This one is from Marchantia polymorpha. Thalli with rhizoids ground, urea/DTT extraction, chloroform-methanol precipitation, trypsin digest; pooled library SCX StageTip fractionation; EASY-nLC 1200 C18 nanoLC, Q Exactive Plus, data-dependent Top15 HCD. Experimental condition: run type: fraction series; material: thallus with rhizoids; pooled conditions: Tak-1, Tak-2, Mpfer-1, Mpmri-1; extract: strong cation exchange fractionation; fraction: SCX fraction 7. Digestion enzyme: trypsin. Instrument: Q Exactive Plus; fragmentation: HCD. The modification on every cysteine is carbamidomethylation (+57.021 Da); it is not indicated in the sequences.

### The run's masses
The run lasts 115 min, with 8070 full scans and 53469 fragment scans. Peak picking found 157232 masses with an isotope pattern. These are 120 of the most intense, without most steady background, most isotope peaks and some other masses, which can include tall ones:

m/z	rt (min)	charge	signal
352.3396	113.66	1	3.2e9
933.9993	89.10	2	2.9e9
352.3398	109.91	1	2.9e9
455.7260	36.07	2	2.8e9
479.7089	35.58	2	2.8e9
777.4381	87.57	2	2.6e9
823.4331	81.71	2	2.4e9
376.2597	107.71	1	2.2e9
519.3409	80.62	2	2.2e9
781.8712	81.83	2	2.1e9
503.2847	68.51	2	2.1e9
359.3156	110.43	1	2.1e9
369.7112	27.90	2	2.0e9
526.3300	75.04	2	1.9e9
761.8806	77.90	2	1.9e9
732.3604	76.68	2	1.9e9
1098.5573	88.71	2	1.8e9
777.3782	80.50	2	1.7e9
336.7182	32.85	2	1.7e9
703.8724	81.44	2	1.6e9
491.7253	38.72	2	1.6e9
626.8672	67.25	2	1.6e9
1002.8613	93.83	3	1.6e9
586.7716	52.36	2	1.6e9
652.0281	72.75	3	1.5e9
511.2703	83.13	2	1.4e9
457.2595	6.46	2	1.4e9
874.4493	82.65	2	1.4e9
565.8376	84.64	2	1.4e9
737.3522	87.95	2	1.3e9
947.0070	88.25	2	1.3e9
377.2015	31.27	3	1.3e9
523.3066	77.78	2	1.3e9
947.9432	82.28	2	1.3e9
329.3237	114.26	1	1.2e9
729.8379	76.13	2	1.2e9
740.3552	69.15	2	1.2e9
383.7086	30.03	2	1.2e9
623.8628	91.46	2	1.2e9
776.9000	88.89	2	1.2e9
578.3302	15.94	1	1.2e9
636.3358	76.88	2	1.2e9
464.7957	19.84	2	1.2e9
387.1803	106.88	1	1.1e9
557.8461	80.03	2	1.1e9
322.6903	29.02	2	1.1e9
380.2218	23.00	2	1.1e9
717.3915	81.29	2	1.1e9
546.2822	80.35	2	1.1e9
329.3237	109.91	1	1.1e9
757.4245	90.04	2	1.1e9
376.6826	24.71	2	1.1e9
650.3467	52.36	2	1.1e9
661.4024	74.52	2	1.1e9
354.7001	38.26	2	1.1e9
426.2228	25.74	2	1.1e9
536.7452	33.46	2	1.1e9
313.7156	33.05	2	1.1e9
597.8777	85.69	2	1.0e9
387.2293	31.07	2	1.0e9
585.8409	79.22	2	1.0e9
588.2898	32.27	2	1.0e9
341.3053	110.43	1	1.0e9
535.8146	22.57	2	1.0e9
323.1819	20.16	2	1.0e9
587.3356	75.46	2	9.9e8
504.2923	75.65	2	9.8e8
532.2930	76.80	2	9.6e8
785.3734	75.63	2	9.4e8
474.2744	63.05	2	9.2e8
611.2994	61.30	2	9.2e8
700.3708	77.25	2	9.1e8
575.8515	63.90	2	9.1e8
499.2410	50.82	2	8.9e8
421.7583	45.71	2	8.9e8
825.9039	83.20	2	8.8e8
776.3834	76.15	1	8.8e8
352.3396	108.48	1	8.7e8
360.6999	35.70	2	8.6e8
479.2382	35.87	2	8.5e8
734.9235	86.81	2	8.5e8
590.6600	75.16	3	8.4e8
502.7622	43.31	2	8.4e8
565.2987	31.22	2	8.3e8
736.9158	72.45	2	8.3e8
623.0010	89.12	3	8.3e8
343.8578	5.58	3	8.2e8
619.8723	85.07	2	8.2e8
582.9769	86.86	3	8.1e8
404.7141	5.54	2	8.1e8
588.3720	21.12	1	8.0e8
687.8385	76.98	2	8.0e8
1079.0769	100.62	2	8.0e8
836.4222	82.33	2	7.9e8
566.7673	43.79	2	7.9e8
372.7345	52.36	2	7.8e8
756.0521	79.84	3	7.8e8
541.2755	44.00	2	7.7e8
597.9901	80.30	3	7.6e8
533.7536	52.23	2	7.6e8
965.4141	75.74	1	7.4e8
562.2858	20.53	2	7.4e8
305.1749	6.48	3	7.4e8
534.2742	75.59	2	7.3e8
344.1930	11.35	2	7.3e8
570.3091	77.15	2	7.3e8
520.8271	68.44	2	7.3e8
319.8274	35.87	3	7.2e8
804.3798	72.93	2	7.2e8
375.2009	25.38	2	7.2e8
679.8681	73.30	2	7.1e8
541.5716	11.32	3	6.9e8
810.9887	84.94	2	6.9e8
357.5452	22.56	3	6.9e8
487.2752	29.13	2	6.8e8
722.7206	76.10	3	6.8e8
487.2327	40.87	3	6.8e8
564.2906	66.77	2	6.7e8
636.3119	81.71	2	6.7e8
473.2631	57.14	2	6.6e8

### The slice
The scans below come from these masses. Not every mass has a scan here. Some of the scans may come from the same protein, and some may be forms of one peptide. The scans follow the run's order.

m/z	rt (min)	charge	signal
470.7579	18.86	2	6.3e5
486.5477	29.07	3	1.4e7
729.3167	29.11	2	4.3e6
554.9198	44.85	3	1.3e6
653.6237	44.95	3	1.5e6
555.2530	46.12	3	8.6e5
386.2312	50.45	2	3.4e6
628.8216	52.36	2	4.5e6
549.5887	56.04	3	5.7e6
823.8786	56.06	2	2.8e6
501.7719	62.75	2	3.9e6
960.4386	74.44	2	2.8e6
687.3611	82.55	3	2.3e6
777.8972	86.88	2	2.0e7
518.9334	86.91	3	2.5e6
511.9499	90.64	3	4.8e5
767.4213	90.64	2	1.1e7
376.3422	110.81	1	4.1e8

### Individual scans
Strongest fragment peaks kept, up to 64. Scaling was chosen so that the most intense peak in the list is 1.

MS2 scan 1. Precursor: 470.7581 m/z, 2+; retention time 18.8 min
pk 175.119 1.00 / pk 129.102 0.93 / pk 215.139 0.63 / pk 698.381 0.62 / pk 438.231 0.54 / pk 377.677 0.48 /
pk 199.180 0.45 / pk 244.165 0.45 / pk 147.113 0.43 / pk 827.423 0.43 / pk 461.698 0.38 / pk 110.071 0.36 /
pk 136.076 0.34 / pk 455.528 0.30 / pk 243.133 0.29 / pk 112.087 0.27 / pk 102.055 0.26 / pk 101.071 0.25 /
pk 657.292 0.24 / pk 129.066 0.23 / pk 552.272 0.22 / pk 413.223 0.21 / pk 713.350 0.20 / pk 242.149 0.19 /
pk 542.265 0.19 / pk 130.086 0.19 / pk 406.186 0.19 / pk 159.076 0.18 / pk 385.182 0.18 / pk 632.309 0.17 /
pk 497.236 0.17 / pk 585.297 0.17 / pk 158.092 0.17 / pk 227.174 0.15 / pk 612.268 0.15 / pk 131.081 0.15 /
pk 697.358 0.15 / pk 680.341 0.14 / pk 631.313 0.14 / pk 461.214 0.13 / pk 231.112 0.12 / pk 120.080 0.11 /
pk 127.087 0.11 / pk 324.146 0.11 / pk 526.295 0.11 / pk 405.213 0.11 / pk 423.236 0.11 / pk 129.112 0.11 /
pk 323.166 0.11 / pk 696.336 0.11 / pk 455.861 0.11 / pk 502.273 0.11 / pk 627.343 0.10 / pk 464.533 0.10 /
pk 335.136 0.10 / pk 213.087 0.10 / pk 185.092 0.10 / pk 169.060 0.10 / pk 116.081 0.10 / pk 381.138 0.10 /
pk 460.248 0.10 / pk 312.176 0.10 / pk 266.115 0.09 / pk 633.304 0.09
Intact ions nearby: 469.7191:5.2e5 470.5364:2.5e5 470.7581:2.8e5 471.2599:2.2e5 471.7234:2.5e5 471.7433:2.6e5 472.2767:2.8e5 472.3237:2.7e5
Peak annotations:
mz,ion
147.113,y1
526.295,y4
627.343,y5
698.381,y6
827.423,y7
243.133,b2
552.272,b5
129.102,y1-H2O
130.086,y1-NH3
405.213,y7-H2O++
215.139,a2
423.236,int ATHL
102.055,imm E
110.071,imm H
Best hit: LEATHLEK, probability 0.99
Protein: Uncharacterized protein (AXG93_1089s1060, A0A176WI30)

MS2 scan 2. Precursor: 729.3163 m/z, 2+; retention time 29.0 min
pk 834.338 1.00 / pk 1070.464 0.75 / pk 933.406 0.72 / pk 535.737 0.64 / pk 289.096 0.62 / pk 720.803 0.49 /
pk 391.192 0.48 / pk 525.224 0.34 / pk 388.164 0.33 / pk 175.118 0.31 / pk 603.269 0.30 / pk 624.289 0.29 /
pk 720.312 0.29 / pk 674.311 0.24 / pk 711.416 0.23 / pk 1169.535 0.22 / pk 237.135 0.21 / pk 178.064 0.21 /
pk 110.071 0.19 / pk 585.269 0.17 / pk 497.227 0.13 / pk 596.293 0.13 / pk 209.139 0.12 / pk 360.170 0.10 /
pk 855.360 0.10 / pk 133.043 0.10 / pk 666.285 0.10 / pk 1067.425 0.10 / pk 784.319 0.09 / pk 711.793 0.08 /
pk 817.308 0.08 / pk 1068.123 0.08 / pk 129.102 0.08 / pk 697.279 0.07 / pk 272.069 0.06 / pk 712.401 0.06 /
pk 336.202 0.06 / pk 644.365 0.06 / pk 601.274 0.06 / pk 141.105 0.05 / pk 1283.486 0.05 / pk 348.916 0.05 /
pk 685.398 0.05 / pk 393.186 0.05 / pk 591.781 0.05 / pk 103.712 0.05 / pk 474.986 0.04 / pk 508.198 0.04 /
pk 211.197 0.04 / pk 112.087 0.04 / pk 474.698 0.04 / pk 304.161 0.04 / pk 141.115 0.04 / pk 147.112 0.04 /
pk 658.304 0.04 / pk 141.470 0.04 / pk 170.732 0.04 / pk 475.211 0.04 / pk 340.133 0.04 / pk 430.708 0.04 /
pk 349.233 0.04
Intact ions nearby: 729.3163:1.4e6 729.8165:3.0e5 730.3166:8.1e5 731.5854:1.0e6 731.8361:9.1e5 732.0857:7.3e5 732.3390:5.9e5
Peak annotations:
mz,ion
175.118,y1
304.161,y2
391.192,y3
603.269,y5
674.311,y6
834.338,y7
933.406,y8
1070.464,y9
535.737,y9++
1169.535,y10
585.269,y10++
289.096,b2
388.164,b3
525.224,b4
624.289,b5
784.319,b6
855.360,b7
1067.425,b9
817.308,y7-NH3
272.069,b2-NH3
508.198,b4-NH3
133.043,a1
360.170,a3
497.227,a4
596.293,a5
720.312,prec-H2O++
720.803,prec-NH3++
209.139,int VH-CO
237.135,int VH
336.202,int VHV
110.071,imm H
112.087,imm R-NH3
Best hit: CQVHVCAPDSER, probability 0.99
Protein: Survival protein SurE-like phosphatase/nucleotidase domain-containing protein (AXG93_2931s1500, A0A176VVX2)

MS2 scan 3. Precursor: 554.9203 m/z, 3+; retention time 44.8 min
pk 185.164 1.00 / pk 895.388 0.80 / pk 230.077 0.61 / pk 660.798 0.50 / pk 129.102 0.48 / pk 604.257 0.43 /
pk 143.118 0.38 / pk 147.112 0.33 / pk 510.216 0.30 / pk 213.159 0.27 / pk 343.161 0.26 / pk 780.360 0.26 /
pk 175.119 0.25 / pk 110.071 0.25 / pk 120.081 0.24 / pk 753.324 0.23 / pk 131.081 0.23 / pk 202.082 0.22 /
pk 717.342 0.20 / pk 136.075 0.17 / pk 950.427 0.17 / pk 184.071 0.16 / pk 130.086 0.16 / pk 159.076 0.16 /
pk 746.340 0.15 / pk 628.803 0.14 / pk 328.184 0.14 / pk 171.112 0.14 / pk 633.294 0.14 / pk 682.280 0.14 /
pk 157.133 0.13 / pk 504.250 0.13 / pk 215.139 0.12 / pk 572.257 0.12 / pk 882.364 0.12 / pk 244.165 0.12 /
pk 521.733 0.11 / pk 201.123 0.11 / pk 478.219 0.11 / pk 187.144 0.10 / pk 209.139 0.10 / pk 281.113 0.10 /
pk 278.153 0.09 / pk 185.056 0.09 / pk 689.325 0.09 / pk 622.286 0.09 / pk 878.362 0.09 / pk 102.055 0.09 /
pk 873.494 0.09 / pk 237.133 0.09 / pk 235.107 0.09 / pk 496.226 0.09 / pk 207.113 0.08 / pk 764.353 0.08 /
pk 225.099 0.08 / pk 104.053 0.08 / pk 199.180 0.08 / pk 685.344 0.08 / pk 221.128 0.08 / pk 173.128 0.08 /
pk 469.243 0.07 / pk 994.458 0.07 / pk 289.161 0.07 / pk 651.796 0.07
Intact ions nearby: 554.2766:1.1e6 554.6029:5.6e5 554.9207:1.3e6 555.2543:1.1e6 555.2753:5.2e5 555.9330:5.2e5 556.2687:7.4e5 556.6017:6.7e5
Peak annotations:
mz,ion
147.112,y1
278.153,y2
496.226,y4
753.324,y7
882.364,y8
510.216,y9++
604.257,y11++
660.798,y12++
717.342,y13++
230.077,b2
343.161,b3
129.102,y1-H2O
130.086,y1-NH3
689.325,y7-CH4SO
478.219,y9-CH4SO++
572.257,y11-CH4SO++
628.803,y12-CH4SO++
651.796,y12-H2O++
685.344,y13-CH4SO++
764.353,b7-NH3
202.082,a2
102.055,imm E
104.053,imm M
110.071,imm H
Best hit: NDILTSHEAGEAM(ox)MK, probability 0.95; NDILTSHEAGEAMM(ox)K, probability 0.05
The site of the modification is ambiguous.
Protein: Protein-L-isoaspartate O-methyltransferase (MARPO_0191s0007, A0A2R6W161)

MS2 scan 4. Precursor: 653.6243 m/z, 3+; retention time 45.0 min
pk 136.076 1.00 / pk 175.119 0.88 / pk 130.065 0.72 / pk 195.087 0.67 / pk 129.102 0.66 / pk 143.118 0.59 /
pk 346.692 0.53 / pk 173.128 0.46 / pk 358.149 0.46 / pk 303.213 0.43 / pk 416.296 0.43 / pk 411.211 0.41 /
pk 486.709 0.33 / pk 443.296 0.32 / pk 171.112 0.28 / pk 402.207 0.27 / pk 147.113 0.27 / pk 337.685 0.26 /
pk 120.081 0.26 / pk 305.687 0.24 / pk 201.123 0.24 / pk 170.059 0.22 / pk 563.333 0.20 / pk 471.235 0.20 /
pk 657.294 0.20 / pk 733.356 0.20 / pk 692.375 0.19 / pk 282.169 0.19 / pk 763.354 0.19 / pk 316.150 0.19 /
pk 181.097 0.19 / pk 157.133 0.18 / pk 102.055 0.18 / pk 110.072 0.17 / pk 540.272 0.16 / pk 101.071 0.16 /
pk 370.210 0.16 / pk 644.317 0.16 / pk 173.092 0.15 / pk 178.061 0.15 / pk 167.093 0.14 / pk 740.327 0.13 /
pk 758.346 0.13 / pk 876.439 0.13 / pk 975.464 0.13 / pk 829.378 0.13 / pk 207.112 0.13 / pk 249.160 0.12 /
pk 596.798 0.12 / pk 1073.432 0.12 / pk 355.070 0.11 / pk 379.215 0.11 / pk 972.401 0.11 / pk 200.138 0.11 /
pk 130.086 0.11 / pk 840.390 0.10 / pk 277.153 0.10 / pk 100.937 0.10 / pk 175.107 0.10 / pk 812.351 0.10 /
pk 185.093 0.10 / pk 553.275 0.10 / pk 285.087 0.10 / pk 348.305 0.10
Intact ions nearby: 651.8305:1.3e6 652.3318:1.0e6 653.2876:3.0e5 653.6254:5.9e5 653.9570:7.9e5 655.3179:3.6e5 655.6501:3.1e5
Peak annotations: none made
Best hit: none found

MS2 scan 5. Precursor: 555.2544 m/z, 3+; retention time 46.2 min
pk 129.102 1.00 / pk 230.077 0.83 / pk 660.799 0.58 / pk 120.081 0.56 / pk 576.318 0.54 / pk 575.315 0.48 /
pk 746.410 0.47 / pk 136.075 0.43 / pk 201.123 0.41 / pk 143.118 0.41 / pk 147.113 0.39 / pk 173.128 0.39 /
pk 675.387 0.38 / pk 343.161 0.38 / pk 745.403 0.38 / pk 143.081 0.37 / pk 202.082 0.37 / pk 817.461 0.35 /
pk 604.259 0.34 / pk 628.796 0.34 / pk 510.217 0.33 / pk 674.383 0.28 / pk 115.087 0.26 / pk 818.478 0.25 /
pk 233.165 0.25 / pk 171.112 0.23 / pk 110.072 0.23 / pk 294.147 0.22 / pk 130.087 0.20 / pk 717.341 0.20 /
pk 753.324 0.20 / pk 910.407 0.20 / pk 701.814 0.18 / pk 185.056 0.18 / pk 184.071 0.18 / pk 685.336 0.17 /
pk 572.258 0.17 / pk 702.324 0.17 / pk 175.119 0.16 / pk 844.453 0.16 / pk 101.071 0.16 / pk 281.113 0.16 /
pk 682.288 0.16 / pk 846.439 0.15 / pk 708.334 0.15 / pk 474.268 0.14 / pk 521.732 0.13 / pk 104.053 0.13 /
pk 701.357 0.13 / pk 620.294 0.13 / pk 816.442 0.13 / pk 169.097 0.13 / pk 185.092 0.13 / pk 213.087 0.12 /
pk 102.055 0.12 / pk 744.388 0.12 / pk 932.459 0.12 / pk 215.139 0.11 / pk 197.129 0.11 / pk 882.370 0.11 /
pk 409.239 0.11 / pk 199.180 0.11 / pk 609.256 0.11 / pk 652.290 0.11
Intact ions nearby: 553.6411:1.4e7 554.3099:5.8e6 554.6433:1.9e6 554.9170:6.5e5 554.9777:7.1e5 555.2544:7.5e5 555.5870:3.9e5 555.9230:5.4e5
Peak annotations:
mz,ion
147.113,y1
294.147,y2
682.288,y6
753.324,y7
882.370,y8
510.217,y9++
604.259,y11++
660.799,y12++
717.341,y13++
230.077,b2
343.161,b3
129.102,y1-H2O
130.087,y1-NH3
572.258,y11-CH4SO++
628.796,y12-CH4SO++
652.290,y12-NH3++
708.334,y13-H2O++
202.082,a2
102.055,imm E
104.053,imm M
110.072,imm H
Best hit: NDILTSHEAGEAMM(ox)K picked at isotope +1, probability 0.90; NDILTSHEAGEAM(ox)MK picked at isotope +1, probability 0.10
The site of the modification is ambiguous.
Protein: Protein-L-isoaspartate O-methyltransferase (MARPO_0191s0007, A0A2R6W161)

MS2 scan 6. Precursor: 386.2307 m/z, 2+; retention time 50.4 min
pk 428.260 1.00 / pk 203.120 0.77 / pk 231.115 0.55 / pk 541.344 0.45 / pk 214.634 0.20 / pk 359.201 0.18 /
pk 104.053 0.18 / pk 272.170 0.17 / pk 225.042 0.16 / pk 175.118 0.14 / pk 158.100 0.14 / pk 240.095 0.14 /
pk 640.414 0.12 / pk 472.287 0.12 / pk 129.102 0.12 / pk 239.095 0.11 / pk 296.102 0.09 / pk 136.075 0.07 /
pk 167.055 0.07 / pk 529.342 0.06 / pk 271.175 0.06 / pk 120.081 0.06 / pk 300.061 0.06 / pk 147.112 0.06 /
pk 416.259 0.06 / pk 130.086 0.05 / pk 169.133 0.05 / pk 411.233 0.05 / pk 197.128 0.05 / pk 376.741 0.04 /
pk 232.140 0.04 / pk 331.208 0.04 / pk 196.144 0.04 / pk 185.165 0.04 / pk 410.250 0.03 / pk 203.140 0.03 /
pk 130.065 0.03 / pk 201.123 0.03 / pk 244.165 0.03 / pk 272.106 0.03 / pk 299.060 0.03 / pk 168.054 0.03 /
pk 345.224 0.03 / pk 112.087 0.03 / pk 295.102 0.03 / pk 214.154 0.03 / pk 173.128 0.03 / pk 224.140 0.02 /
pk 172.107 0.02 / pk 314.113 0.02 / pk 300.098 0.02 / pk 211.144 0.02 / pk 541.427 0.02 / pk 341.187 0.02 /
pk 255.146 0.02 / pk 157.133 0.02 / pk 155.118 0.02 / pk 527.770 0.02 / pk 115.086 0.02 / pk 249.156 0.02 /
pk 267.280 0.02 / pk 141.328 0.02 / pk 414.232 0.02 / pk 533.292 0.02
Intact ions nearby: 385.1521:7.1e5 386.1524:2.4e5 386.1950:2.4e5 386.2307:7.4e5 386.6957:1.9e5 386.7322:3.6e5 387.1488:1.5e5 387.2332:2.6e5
Peak annotations:
mz,ion
175.118,y1
232.140,y2
331.208,y3
428.260,y4
214.634,y4++
541.344,y5
271.175,y5++
640.414,y6
231.115,b2
410.250,y4-H2O
411.233,y4-NH3
203.120,a2
169.133,int PV-CO
197.128,int PV
211.144,int IP
104.053,imm M
112.087,imm R-NH3
Best hit: MVIPVGR, probability 0.99
Protein: Protein-L-isoaspartate O-methyltransferase (MARPO_0191s0007, A0A2R6W161)

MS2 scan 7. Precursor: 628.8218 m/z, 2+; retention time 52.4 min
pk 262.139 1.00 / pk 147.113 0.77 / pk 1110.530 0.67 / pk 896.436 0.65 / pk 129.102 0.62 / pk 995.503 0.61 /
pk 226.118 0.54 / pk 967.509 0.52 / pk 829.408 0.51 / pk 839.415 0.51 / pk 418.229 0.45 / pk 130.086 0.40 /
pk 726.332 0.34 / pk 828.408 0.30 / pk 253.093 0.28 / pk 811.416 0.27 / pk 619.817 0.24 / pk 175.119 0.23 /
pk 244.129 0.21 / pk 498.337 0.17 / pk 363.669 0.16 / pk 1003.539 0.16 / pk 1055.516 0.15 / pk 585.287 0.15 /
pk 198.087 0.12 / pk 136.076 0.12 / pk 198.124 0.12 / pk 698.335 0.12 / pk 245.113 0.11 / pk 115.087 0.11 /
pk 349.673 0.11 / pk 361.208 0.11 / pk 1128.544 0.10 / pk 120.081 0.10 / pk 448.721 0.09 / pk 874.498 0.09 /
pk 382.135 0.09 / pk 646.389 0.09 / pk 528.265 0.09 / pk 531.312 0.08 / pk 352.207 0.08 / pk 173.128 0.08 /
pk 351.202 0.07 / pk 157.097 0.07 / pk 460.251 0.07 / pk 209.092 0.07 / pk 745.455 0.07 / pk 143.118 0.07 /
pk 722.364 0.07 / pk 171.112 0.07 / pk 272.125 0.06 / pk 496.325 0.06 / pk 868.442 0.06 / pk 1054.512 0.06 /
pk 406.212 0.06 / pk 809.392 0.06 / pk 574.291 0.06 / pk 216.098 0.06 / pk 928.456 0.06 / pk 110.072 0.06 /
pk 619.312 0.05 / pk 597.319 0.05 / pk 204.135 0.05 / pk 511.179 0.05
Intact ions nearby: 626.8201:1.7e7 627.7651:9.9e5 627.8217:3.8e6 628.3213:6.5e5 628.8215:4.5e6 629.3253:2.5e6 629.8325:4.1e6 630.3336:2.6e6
Peak annotations: none made
Best hit: unidentified

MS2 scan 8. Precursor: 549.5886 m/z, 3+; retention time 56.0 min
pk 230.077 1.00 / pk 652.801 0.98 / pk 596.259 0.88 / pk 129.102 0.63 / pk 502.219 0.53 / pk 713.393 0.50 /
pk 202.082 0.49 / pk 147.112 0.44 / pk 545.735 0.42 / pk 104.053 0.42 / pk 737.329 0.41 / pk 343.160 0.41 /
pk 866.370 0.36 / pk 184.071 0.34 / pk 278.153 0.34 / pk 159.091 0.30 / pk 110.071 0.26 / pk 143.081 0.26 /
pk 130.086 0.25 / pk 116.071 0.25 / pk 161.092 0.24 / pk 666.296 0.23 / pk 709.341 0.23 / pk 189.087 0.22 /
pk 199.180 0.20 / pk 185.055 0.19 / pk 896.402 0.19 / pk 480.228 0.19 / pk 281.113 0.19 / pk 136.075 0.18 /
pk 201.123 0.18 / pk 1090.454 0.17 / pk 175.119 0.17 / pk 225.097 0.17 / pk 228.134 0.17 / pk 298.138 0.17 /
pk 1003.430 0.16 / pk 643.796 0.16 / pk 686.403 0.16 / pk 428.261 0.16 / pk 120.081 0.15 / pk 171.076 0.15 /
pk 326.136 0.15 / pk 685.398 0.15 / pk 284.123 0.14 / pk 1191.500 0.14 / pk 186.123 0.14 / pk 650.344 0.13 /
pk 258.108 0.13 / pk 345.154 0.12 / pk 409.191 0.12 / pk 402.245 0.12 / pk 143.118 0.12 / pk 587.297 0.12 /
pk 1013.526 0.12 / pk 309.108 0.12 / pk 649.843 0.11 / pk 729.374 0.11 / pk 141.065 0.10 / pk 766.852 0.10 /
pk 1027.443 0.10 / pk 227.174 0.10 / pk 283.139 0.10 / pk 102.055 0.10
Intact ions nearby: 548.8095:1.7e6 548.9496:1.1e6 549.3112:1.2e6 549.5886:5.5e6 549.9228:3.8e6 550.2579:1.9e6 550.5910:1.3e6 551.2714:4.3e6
Against scan 3, this peptide measures about 16.00 Da lighter. The peaks in common include that scan's b2, b3, y1 and y2. Shifted by that mass, divided by the ion's charge: scan 3's y4 to 480.228, y7 to 737.329, y8 to 866.370, y9++ to 502.219, y11++ to 596.259.
Peak annotations:
mz,ion
147.112,y1
278.153,y2
409.191,y3
480.228,y4
666.296,y6
737.329,y7
866.370,y8
1003.430,y9
502.219,y9++
1090.454,y10
545.735,y10++
1191.500,y11
596.259,y11++
652.801,y12++
709.341,y13++
766.852,y14++
230.077,b2
343.160,b3
129.102,y1-H2O
130.086,y1-NH3
643.796,y12-H2O++
326.136,b3-NH3
202.082,a2
161.092,int TS-CO
171.076,int TS-H2O
189.087,int TS
199.180,int IL-CO
225.097,int SH
227.174,int IL
258.108,int EAG
102.055,imm E
104.053,imm M
110.071,imm H
Best hit: NDILTSHEAGEAMMK, probability 0.99
Protein: Protein-L-isoaspartate O-methyltransferase (MARPO_0191s0007, A0A2R6W161)

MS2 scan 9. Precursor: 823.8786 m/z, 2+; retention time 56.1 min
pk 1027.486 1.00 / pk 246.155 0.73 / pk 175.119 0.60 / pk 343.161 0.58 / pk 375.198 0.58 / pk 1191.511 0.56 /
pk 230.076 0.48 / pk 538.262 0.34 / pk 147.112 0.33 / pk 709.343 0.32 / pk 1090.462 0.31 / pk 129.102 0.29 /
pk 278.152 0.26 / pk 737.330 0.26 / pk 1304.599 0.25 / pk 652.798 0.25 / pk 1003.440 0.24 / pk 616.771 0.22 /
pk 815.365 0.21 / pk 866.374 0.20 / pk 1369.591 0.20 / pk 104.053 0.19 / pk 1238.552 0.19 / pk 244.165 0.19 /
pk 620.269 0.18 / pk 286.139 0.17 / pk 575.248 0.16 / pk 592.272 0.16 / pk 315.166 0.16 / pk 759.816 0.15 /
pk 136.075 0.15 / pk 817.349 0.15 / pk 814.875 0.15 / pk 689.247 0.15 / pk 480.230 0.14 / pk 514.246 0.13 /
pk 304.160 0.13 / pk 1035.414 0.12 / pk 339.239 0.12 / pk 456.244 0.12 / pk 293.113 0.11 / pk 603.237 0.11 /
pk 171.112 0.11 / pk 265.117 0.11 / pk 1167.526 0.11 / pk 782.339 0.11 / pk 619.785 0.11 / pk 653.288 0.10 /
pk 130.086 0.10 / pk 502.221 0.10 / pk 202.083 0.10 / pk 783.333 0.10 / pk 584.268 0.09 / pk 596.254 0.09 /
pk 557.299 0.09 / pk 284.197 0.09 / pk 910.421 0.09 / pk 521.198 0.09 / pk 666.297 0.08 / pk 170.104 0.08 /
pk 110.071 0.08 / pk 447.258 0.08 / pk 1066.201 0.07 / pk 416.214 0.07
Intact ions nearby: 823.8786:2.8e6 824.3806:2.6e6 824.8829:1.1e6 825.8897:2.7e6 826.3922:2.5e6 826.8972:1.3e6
The same neutral mass as scan 8, at another charge and at about the same time. Recurring here: that scan's y8, y9, y9++, y10, y11, y11++, y12++ and y13++.
Peak annotations:
mz,ion
147.112,y1
278.152,y2
480.230,y4
666.297,y6
737.330,y7
866.374,y8
1003.440,y9
502.221,y9++
1090.462,y10
1191.511,y11
596.254,y11++
1304.599,y12
652.798,y12++
709.343,y13++
230.076,b2
343.161,b3
456.244,b4
557.299,b5
910.421,b8
1167.526,b11
584.268,b11++
1238.552,b12
619.785,b12++
1369.591,b13
129.102,y1-H2O
130.086,y1-NH3
202.083,a2
315.166,a3
814.875,prec-H2O++
815.365,prec-NH3++
104.053,imm M
110.071,imm H
Best hit: NDILTSHEAGEAMMK, probability 0.99
Protein: Protein-L-isoaspartate O-methyltransferase (MARPO_0191s0007, A0A2R6W161)

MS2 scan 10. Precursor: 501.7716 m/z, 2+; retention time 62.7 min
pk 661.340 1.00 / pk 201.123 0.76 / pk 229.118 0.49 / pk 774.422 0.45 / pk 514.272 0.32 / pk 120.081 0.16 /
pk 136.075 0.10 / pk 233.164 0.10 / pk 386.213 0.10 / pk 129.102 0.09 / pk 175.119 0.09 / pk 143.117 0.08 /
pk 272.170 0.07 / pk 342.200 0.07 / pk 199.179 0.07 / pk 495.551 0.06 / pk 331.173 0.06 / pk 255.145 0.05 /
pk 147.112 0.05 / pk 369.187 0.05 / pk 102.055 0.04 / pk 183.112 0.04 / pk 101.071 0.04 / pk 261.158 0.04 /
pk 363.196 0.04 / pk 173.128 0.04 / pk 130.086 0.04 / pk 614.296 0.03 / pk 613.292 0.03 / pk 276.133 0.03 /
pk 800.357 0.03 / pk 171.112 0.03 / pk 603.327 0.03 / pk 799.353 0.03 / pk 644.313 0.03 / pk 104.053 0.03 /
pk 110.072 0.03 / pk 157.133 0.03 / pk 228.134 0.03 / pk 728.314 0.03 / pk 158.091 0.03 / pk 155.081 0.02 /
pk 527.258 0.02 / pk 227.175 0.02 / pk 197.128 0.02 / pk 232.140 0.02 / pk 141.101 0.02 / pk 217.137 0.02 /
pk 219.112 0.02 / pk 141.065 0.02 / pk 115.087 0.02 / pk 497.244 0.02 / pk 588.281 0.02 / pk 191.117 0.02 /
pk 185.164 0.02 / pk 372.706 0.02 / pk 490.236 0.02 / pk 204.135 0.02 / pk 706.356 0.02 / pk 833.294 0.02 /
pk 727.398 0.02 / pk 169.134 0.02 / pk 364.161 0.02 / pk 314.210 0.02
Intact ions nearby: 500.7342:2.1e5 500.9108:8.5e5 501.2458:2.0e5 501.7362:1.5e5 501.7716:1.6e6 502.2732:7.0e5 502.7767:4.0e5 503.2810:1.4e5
Peak annotations:
mz,ion
175.119,y1
272.170,y2
386.213,y3
514.272,y4
661.340,y5
331.173,y5++
774.422,y6
229.118,b2
342.200,b3
158.091,y1-NH3
255.145,y2-NH3
369.187,y3-NH3
497.244,y4-NH3
644.313,y5-NH3
201.123,a2
199.179,int LI-CO
227.175,int LI
233.164,int IF-CO
261.158,int IF
276.133,int FQ
101.071,imm Q
120.081,imm F
Best hit: DLIFQNPR, probability 0.99
Protein: Serine aminopeptidase S33 domain-containing protein (AXG93_961s1340, A0A176VTJ5)

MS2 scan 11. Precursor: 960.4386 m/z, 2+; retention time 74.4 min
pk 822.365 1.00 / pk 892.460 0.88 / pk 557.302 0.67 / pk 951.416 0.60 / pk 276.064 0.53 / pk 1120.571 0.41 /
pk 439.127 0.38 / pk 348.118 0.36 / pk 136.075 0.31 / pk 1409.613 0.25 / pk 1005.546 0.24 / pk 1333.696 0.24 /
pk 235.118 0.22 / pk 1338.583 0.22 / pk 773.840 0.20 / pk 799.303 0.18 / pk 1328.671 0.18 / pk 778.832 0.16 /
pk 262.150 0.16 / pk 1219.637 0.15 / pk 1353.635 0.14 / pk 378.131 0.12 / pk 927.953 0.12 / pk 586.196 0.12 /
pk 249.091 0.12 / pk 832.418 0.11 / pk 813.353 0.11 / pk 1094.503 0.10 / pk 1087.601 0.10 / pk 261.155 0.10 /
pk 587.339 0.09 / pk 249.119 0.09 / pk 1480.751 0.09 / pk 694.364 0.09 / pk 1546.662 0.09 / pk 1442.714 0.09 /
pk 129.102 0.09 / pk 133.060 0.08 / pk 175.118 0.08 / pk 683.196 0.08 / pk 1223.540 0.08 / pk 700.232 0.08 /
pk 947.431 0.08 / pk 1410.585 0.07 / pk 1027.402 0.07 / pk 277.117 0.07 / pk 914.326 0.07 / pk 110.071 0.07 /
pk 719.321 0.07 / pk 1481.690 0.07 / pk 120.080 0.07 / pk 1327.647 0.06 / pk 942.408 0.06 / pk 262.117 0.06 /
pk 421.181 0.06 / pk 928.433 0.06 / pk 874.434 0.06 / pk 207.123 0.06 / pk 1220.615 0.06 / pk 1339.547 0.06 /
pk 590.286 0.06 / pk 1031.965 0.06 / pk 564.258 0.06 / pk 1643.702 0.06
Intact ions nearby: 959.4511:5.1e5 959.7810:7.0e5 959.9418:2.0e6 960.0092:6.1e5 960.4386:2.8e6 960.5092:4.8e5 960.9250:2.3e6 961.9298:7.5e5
Peak annotations:
mz,ion
261.155,y2
557.302,y5
694.364,y6
892.460,y8
1005.546,y9
1120.571,y10
1219.637,y11
1333.696,y12
1480.751,y13
276.064,b2
439.127,b3
586.196,b4
700.232,b5
799.303,b6
914.326,b7
129.102,y1-H2O
951.416,prec-NH3++
207.123,int HP-CO
235.118,int HP
262.117,int FN
110.071,imm H
120.080,imm F
136.075,imm Y
Best hit: DCYFNVDIPTHPAQNK picked at isotope +1, probability 0.99
Protein: Survival protein SurE-like phosphatase/nucleotidase domain-containing protein (AXG93_2931s1500, A0A176VVX2)

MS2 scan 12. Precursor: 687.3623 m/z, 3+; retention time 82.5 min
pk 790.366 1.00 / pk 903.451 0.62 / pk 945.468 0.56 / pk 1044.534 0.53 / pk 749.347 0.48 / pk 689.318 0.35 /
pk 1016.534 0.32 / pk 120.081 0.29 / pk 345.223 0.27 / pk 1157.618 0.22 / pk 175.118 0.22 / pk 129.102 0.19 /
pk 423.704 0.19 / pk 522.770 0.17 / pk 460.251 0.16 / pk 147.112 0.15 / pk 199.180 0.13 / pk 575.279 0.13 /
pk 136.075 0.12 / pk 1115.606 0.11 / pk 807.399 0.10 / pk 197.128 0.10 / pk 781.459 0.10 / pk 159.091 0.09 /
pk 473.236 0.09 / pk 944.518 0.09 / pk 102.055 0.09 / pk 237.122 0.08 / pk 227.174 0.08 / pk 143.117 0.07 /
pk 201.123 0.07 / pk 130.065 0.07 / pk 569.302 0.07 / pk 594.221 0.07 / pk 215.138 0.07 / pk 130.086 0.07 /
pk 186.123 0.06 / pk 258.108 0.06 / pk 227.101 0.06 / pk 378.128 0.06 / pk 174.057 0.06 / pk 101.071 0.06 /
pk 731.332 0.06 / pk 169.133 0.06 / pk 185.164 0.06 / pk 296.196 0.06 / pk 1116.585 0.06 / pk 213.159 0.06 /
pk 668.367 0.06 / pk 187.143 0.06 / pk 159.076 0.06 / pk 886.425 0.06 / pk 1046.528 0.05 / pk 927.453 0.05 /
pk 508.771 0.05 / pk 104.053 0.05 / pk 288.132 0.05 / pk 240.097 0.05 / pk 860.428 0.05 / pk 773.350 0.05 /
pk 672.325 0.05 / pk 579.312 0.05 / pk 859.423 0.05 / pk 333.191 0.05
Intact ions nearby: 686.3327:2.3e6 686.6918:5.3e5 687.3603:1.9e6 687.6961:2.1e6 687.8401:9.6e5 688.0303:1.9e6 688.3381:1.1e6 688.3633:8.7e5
Peak annotations:
mz,ion
175.118,y1
345.223,y3
460.251,y4
575.279,y5
689.318,y6
790.366,y7
903.451,y8
1016.534,y9
508.771,y9++
1115.606,y10
749.347,b7
423.704,b8++
945.468,b9
473.236,b9++
1044.534,b10
522.770,b10++
1157.618,b11
579.312,b11++
886.425,y8-NH3
731.332,b7-H2O
927.453,b9-H2O
169.133,int PV-CO
185.164,int VL-CO
187.143,int IT-CO
197.128,int PV
199.180,int LI-CO
201.123,int SL
213.159,int VL
215.138,int IT
227.174,int LI
296.196,int PVV
104.053,imm M
Best hit: KSMDSSLPVVLITNDDGIR, probability 0.99
Protein: Survival protein SurE-like phosphatase/nucleotidase domain-containing protein (AXG93_2931s1500, A0A176VVX2)

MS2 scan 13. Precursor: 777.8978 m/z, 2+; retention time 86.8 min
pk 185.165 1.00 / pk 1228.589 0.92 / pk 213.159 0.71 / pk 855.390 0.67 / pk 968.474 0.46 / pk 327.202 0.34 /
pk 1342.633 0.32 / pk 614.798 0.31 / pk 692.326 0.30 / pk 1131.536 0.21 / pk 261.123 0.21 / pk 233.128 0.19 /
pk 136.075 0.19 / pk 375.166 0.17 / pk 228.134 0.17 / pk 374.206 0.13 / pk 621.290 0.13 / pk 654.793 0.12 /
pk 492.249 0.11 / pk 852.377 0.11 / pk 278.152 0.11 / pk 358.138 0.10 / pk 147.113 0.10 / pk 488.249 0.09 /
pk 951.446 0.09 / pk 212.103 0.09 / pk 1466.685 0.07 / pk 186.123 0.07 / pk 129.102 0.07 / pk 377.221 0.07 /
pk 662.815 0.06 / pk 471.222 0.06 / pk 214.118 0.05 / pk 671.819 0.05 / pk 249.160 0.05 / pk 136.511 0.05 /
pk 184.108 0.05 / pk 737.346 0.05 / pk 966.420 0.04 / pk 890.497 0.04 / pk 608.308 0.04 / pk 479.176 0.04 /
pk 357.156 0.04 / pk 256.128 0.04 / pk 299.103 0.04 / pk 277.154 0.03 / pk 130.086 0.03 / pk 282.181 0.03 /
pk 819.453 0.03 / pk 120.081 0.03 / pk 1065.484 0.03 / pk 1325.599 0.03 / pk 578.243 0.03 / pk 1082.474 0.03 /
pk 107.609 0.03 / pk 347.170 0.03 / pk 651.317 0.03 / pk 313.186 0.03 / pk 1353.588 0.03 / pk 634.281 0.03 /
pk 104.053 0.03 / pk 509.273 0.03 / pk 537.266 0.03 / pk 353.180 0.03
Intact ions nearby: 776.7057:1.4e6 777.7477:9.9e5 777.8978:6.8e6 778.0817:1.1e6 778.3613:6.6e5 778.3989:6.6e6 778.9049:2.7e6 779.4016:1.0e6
Peak annotations:
mz,ion
147.113,y1
278.152,y2
377.221,y3
492.249,y4
621.290,y5
692.326,y6
855.390,y7
968.474,y8
1131.536,y9
1228.589,y10
614.798,y10++
1342.633,y11
671.819,y11++
213.159,b2
327.202,b3
129.102,y1-H2O
130.086,y1-NH3
261.123,y2-NH3
951.446,y8-NH3
1325.599,y11-NH3
662.815,y11-H2O++
185.165,a2
184.108,int NP-CO
212.103,int NP
228.134,int IN
249.160,int YL-CO
277.154,int YL
374.206,int PYL
375.166,int NPY
479.176,int YAED
488.249,int INPY
537.266,int PYLY
608.308,int PYLYA
737.346,int PYLYAE
104.053,imm M
136.075,imm Y
Best hit: VINPYLYAEDVMK, probability 0.99
Protein: Beta-glucuronidase C-terminal domain-containing protein (AXG93_154s2040, A0A176VIG2)

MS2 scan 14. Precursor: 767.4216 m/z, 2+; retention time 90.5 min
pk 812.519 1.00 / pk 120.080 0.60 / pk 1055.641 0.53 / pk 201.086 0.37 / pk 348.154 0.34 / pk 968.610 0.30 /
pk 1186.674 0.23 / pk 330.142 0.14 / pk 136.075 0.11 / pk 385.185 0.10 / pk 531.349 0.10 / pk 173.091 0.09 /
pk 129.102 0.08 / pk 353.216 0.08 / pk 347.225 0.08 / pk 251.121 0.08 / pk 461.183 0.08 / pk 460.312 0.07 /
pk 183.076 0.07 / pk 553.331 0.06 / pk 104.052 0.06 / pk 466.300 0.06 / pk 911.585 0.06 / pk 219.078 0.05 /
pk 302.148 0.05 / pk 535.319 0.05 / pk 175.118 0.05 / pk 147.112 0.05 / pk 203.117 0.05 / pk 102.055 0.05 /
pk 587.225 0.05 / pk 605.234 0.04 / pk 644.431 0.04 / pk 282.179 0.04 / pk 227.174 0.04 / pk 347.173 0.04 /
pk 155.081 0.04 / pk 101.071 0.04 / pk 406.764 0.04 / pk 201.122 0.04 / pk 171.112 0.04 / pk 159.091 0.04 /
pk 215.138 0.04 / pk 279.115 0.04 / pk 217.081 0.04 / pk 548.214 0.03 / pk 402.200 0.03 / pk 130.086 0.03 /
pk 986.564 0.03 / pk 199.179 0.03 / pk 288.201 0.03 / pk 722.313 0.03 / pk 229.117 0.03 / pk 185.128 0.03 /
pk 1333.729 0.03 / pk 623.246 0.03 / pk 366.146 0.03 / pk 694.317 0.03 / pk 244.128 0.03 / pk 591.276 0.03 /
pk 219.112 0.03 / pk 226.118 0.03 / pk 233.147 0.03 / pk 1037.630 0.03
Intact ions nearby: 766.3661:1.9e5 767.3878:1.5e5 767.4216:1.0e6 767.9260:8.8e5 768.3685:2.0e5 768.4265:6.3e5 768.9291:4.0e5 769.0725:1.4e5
Peak annotations:
mz,ion
147.112,y1
347.225,y3
460.312,y4
531.349,y5
644.431,y6
812.519,y8
406.764,y8++
911.585,y9
968.610,y10
1055.641,y11
1186.674,y12
201.086,b2
348.154,b3
623.246,b6
722.313,b7
129.102,y1-H2O
130.086,y1-NH3
1037.630,y11-H2O
183.076,b2-H2O
330.142,b3-H2O
461.183,b4-H2O
548.214,b5-H2O
605.234,b6-H2O
102.055,a1
173.091,a2
694.317,a7
185.128,int AI
201.122,int LS
219.078,int MS
219.112,int AF
226.118,int SGV-H2O
244.128,int SGV
251.121,int FM-CO
279.115,int FM
282.179,int PAI
353.216,int PAIA
366.146,int FMS
466.300,int PAIAL
553.331,int PAIALS
104.052,imm M
120.080,imm F
Best hit: EAFMSGVPAIALSLK, probability 0.99
Protein: Survival protein SurE-like phosphatase/nucleotidase domain-containing protein (AXG93_2931s1500, A0A176VVX2)

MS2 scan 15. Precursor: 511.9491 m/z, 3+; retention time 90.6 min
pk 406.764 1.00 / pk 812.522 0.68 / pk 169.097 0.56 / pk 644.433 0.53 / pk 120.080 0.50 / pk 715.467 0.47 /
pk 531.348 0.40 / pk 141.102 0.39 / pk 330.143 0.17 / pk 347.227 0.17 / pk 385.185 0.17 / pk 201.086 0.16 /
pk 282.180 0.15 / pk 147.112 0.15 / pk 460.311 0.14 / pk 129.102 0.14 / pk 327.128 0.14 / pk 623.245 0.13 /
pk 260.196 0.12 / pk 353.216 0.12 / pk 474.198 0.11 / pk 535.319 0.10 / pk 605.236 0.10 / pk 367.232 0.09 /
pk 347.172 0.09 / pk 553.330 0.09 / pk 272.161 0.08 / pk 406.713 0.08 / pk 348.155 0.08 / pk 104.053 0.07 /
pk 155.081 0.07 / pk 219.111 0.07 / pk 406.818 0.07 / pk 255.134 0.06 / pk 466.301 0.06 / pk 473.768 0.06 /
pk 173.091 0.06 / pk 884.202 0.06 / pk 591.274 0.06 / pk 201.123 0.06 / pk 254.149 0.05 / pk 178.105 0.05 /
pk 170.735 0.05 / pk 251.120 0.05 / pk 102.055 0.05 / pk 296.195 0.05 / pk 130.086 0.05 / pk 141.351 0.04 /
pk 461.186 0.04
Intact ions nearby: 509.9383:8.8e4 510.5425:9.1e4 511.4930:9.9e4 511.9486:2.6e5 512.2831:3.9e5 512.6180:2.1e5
Same neutral mass as scan 14, at another charge and at about the same time. Shared peaks include scan 14's b6, y1, y3, y4, y5, y6, y8 and y8++.
Peak annotations:
mz,ion
147.112,y1
260.196,y2
347.227,y3
460.311,y4
531.348,y5
644.433,y6
715.467,y7
812.522,y8
406.764,y8++
201.086,b2
348.155,b3
623.245,b6
129.102,y1-H2O
130.086,y1-NH3
330.143,b3-H2O
461.186,b4-H2O
605.236,b6-H2O
102.055,a1
173.091,a2
141.102,int PA-CO
169.097,int PA
201.123,int LS
219.111,int AF
254.149,int GVP
272.161,int ALS
282.180,int PAI
353.216,int PAIA
466.301,int PAIAL
553.330,int PAIALS
104.053,imm M
120.080,imm F
Best hit: EAFMSGVPAIALSLK, probability 0.99
Protein: Survival protein SurE-like phosphatase/nucleotidase domain-containing protein (AXG93_2931s1500, A0A176VVX2)

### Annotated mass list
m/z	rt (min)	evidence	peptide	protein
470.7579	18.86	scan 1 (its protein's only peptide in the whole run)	LEATHLEK	Uncharacterized protein (A0A176WI30) (rests on one peptide)
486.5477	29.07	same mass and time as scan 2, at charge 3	CQVHVCAPDSER	Survival protein SurE-like phosphatase/nucleotidase domain-containing protein (A0A176VVX2)
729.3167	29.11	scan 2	CQVHVCAPDSER	Survival protein SurE-like phosphatase/nucleotidase domain-containing protein (A0A176VVX2)
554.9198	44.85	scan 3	NDILTSHEAGEAM(ox)MK (site uncertain)	Protein-L-isoaspartate O-methyltransferase (A0A2R6W161)
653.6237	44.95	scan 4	not assigned	-
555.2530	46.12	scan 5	NDILTSHEAGEAMM(ox)K picked at isotope +1 (site uncertain)	Protein-L-isoaspartate O-methyltransferase (A0A2R6W161)
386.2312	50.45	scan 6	MVIPVGR	Protein-L-isoaspartate O-methyltransferase (A0A2R6W161)
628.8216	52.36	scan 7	not assigned	-
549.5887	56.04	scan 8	NDILTSHEAGEAMMK	Protein-L-isoaspartate O-methyltransferase (A0A2R6W161)
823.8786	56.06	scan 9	NDILTSHEAGEAMMK	Protein-L-isoaspartate O-methyltransferase (A0A2R6W161)
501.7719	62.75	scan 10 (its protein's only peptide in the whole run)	DLIFQNPR	Serine aminopeptidase S33 domain-containing protein (A0A176VTJ5) (rests on one peptide)
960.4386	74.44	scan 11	DCYFNVDIPTHPAQNK picked at isotope +1	Survival protein SurE-like phosphatase/nucleotidase domain-containing protein (A0A176VVX2)
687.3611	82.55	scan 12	KSMDSSLPVVLITNDDGIR	Survival protein SurE-like phosphatase/nucleotidase domain-containing protein (A0A176VVX2)
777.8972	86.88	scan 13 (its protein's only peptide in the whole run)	VINPYLYAEDVMK	Beta-glucuronidase C-terminal domain-containing protein (A0A176VIG2) (rests on one peptide)
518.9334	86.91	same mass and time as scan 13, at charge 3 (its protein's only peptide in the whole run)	VINPYLYAEDVMK	Beta-glucuronidase C-terminal domain-containing protein (A0A176VIG2) (rests on one peptide)
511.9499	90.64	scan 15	EAFMSGVPAIALSLK	Survival protein SurE-like phosphatase/nucleotidase domain-containing protein (A0A176VVX2)
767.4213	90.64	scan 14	EAFMSGVPAIALSLK	Survival protein SurE-like phosphatase/nucleotidase domain-containing protein (A0A176VVX2)
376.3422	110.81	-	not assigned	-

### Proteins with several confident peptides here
- Scans 2, 11, 12, 14 and 15: 4 peptides of Survival protein SurE-like phosphatase/nucleotidase domain-containing protein (AXG93_2931s1500, A0A176VVX2). These scans cover residues 66-84, 101-112, 190-204 and 241-256 of its 400 residues.
- Scans 3, 5, 6, 8 and 9: 2 peptides of Protein-L-isoaspartate O-methyltransferase (MARPO_0191s0007, A0A2R6W161). These scans cover residues 129-143 and 291-297 of its 327 residues.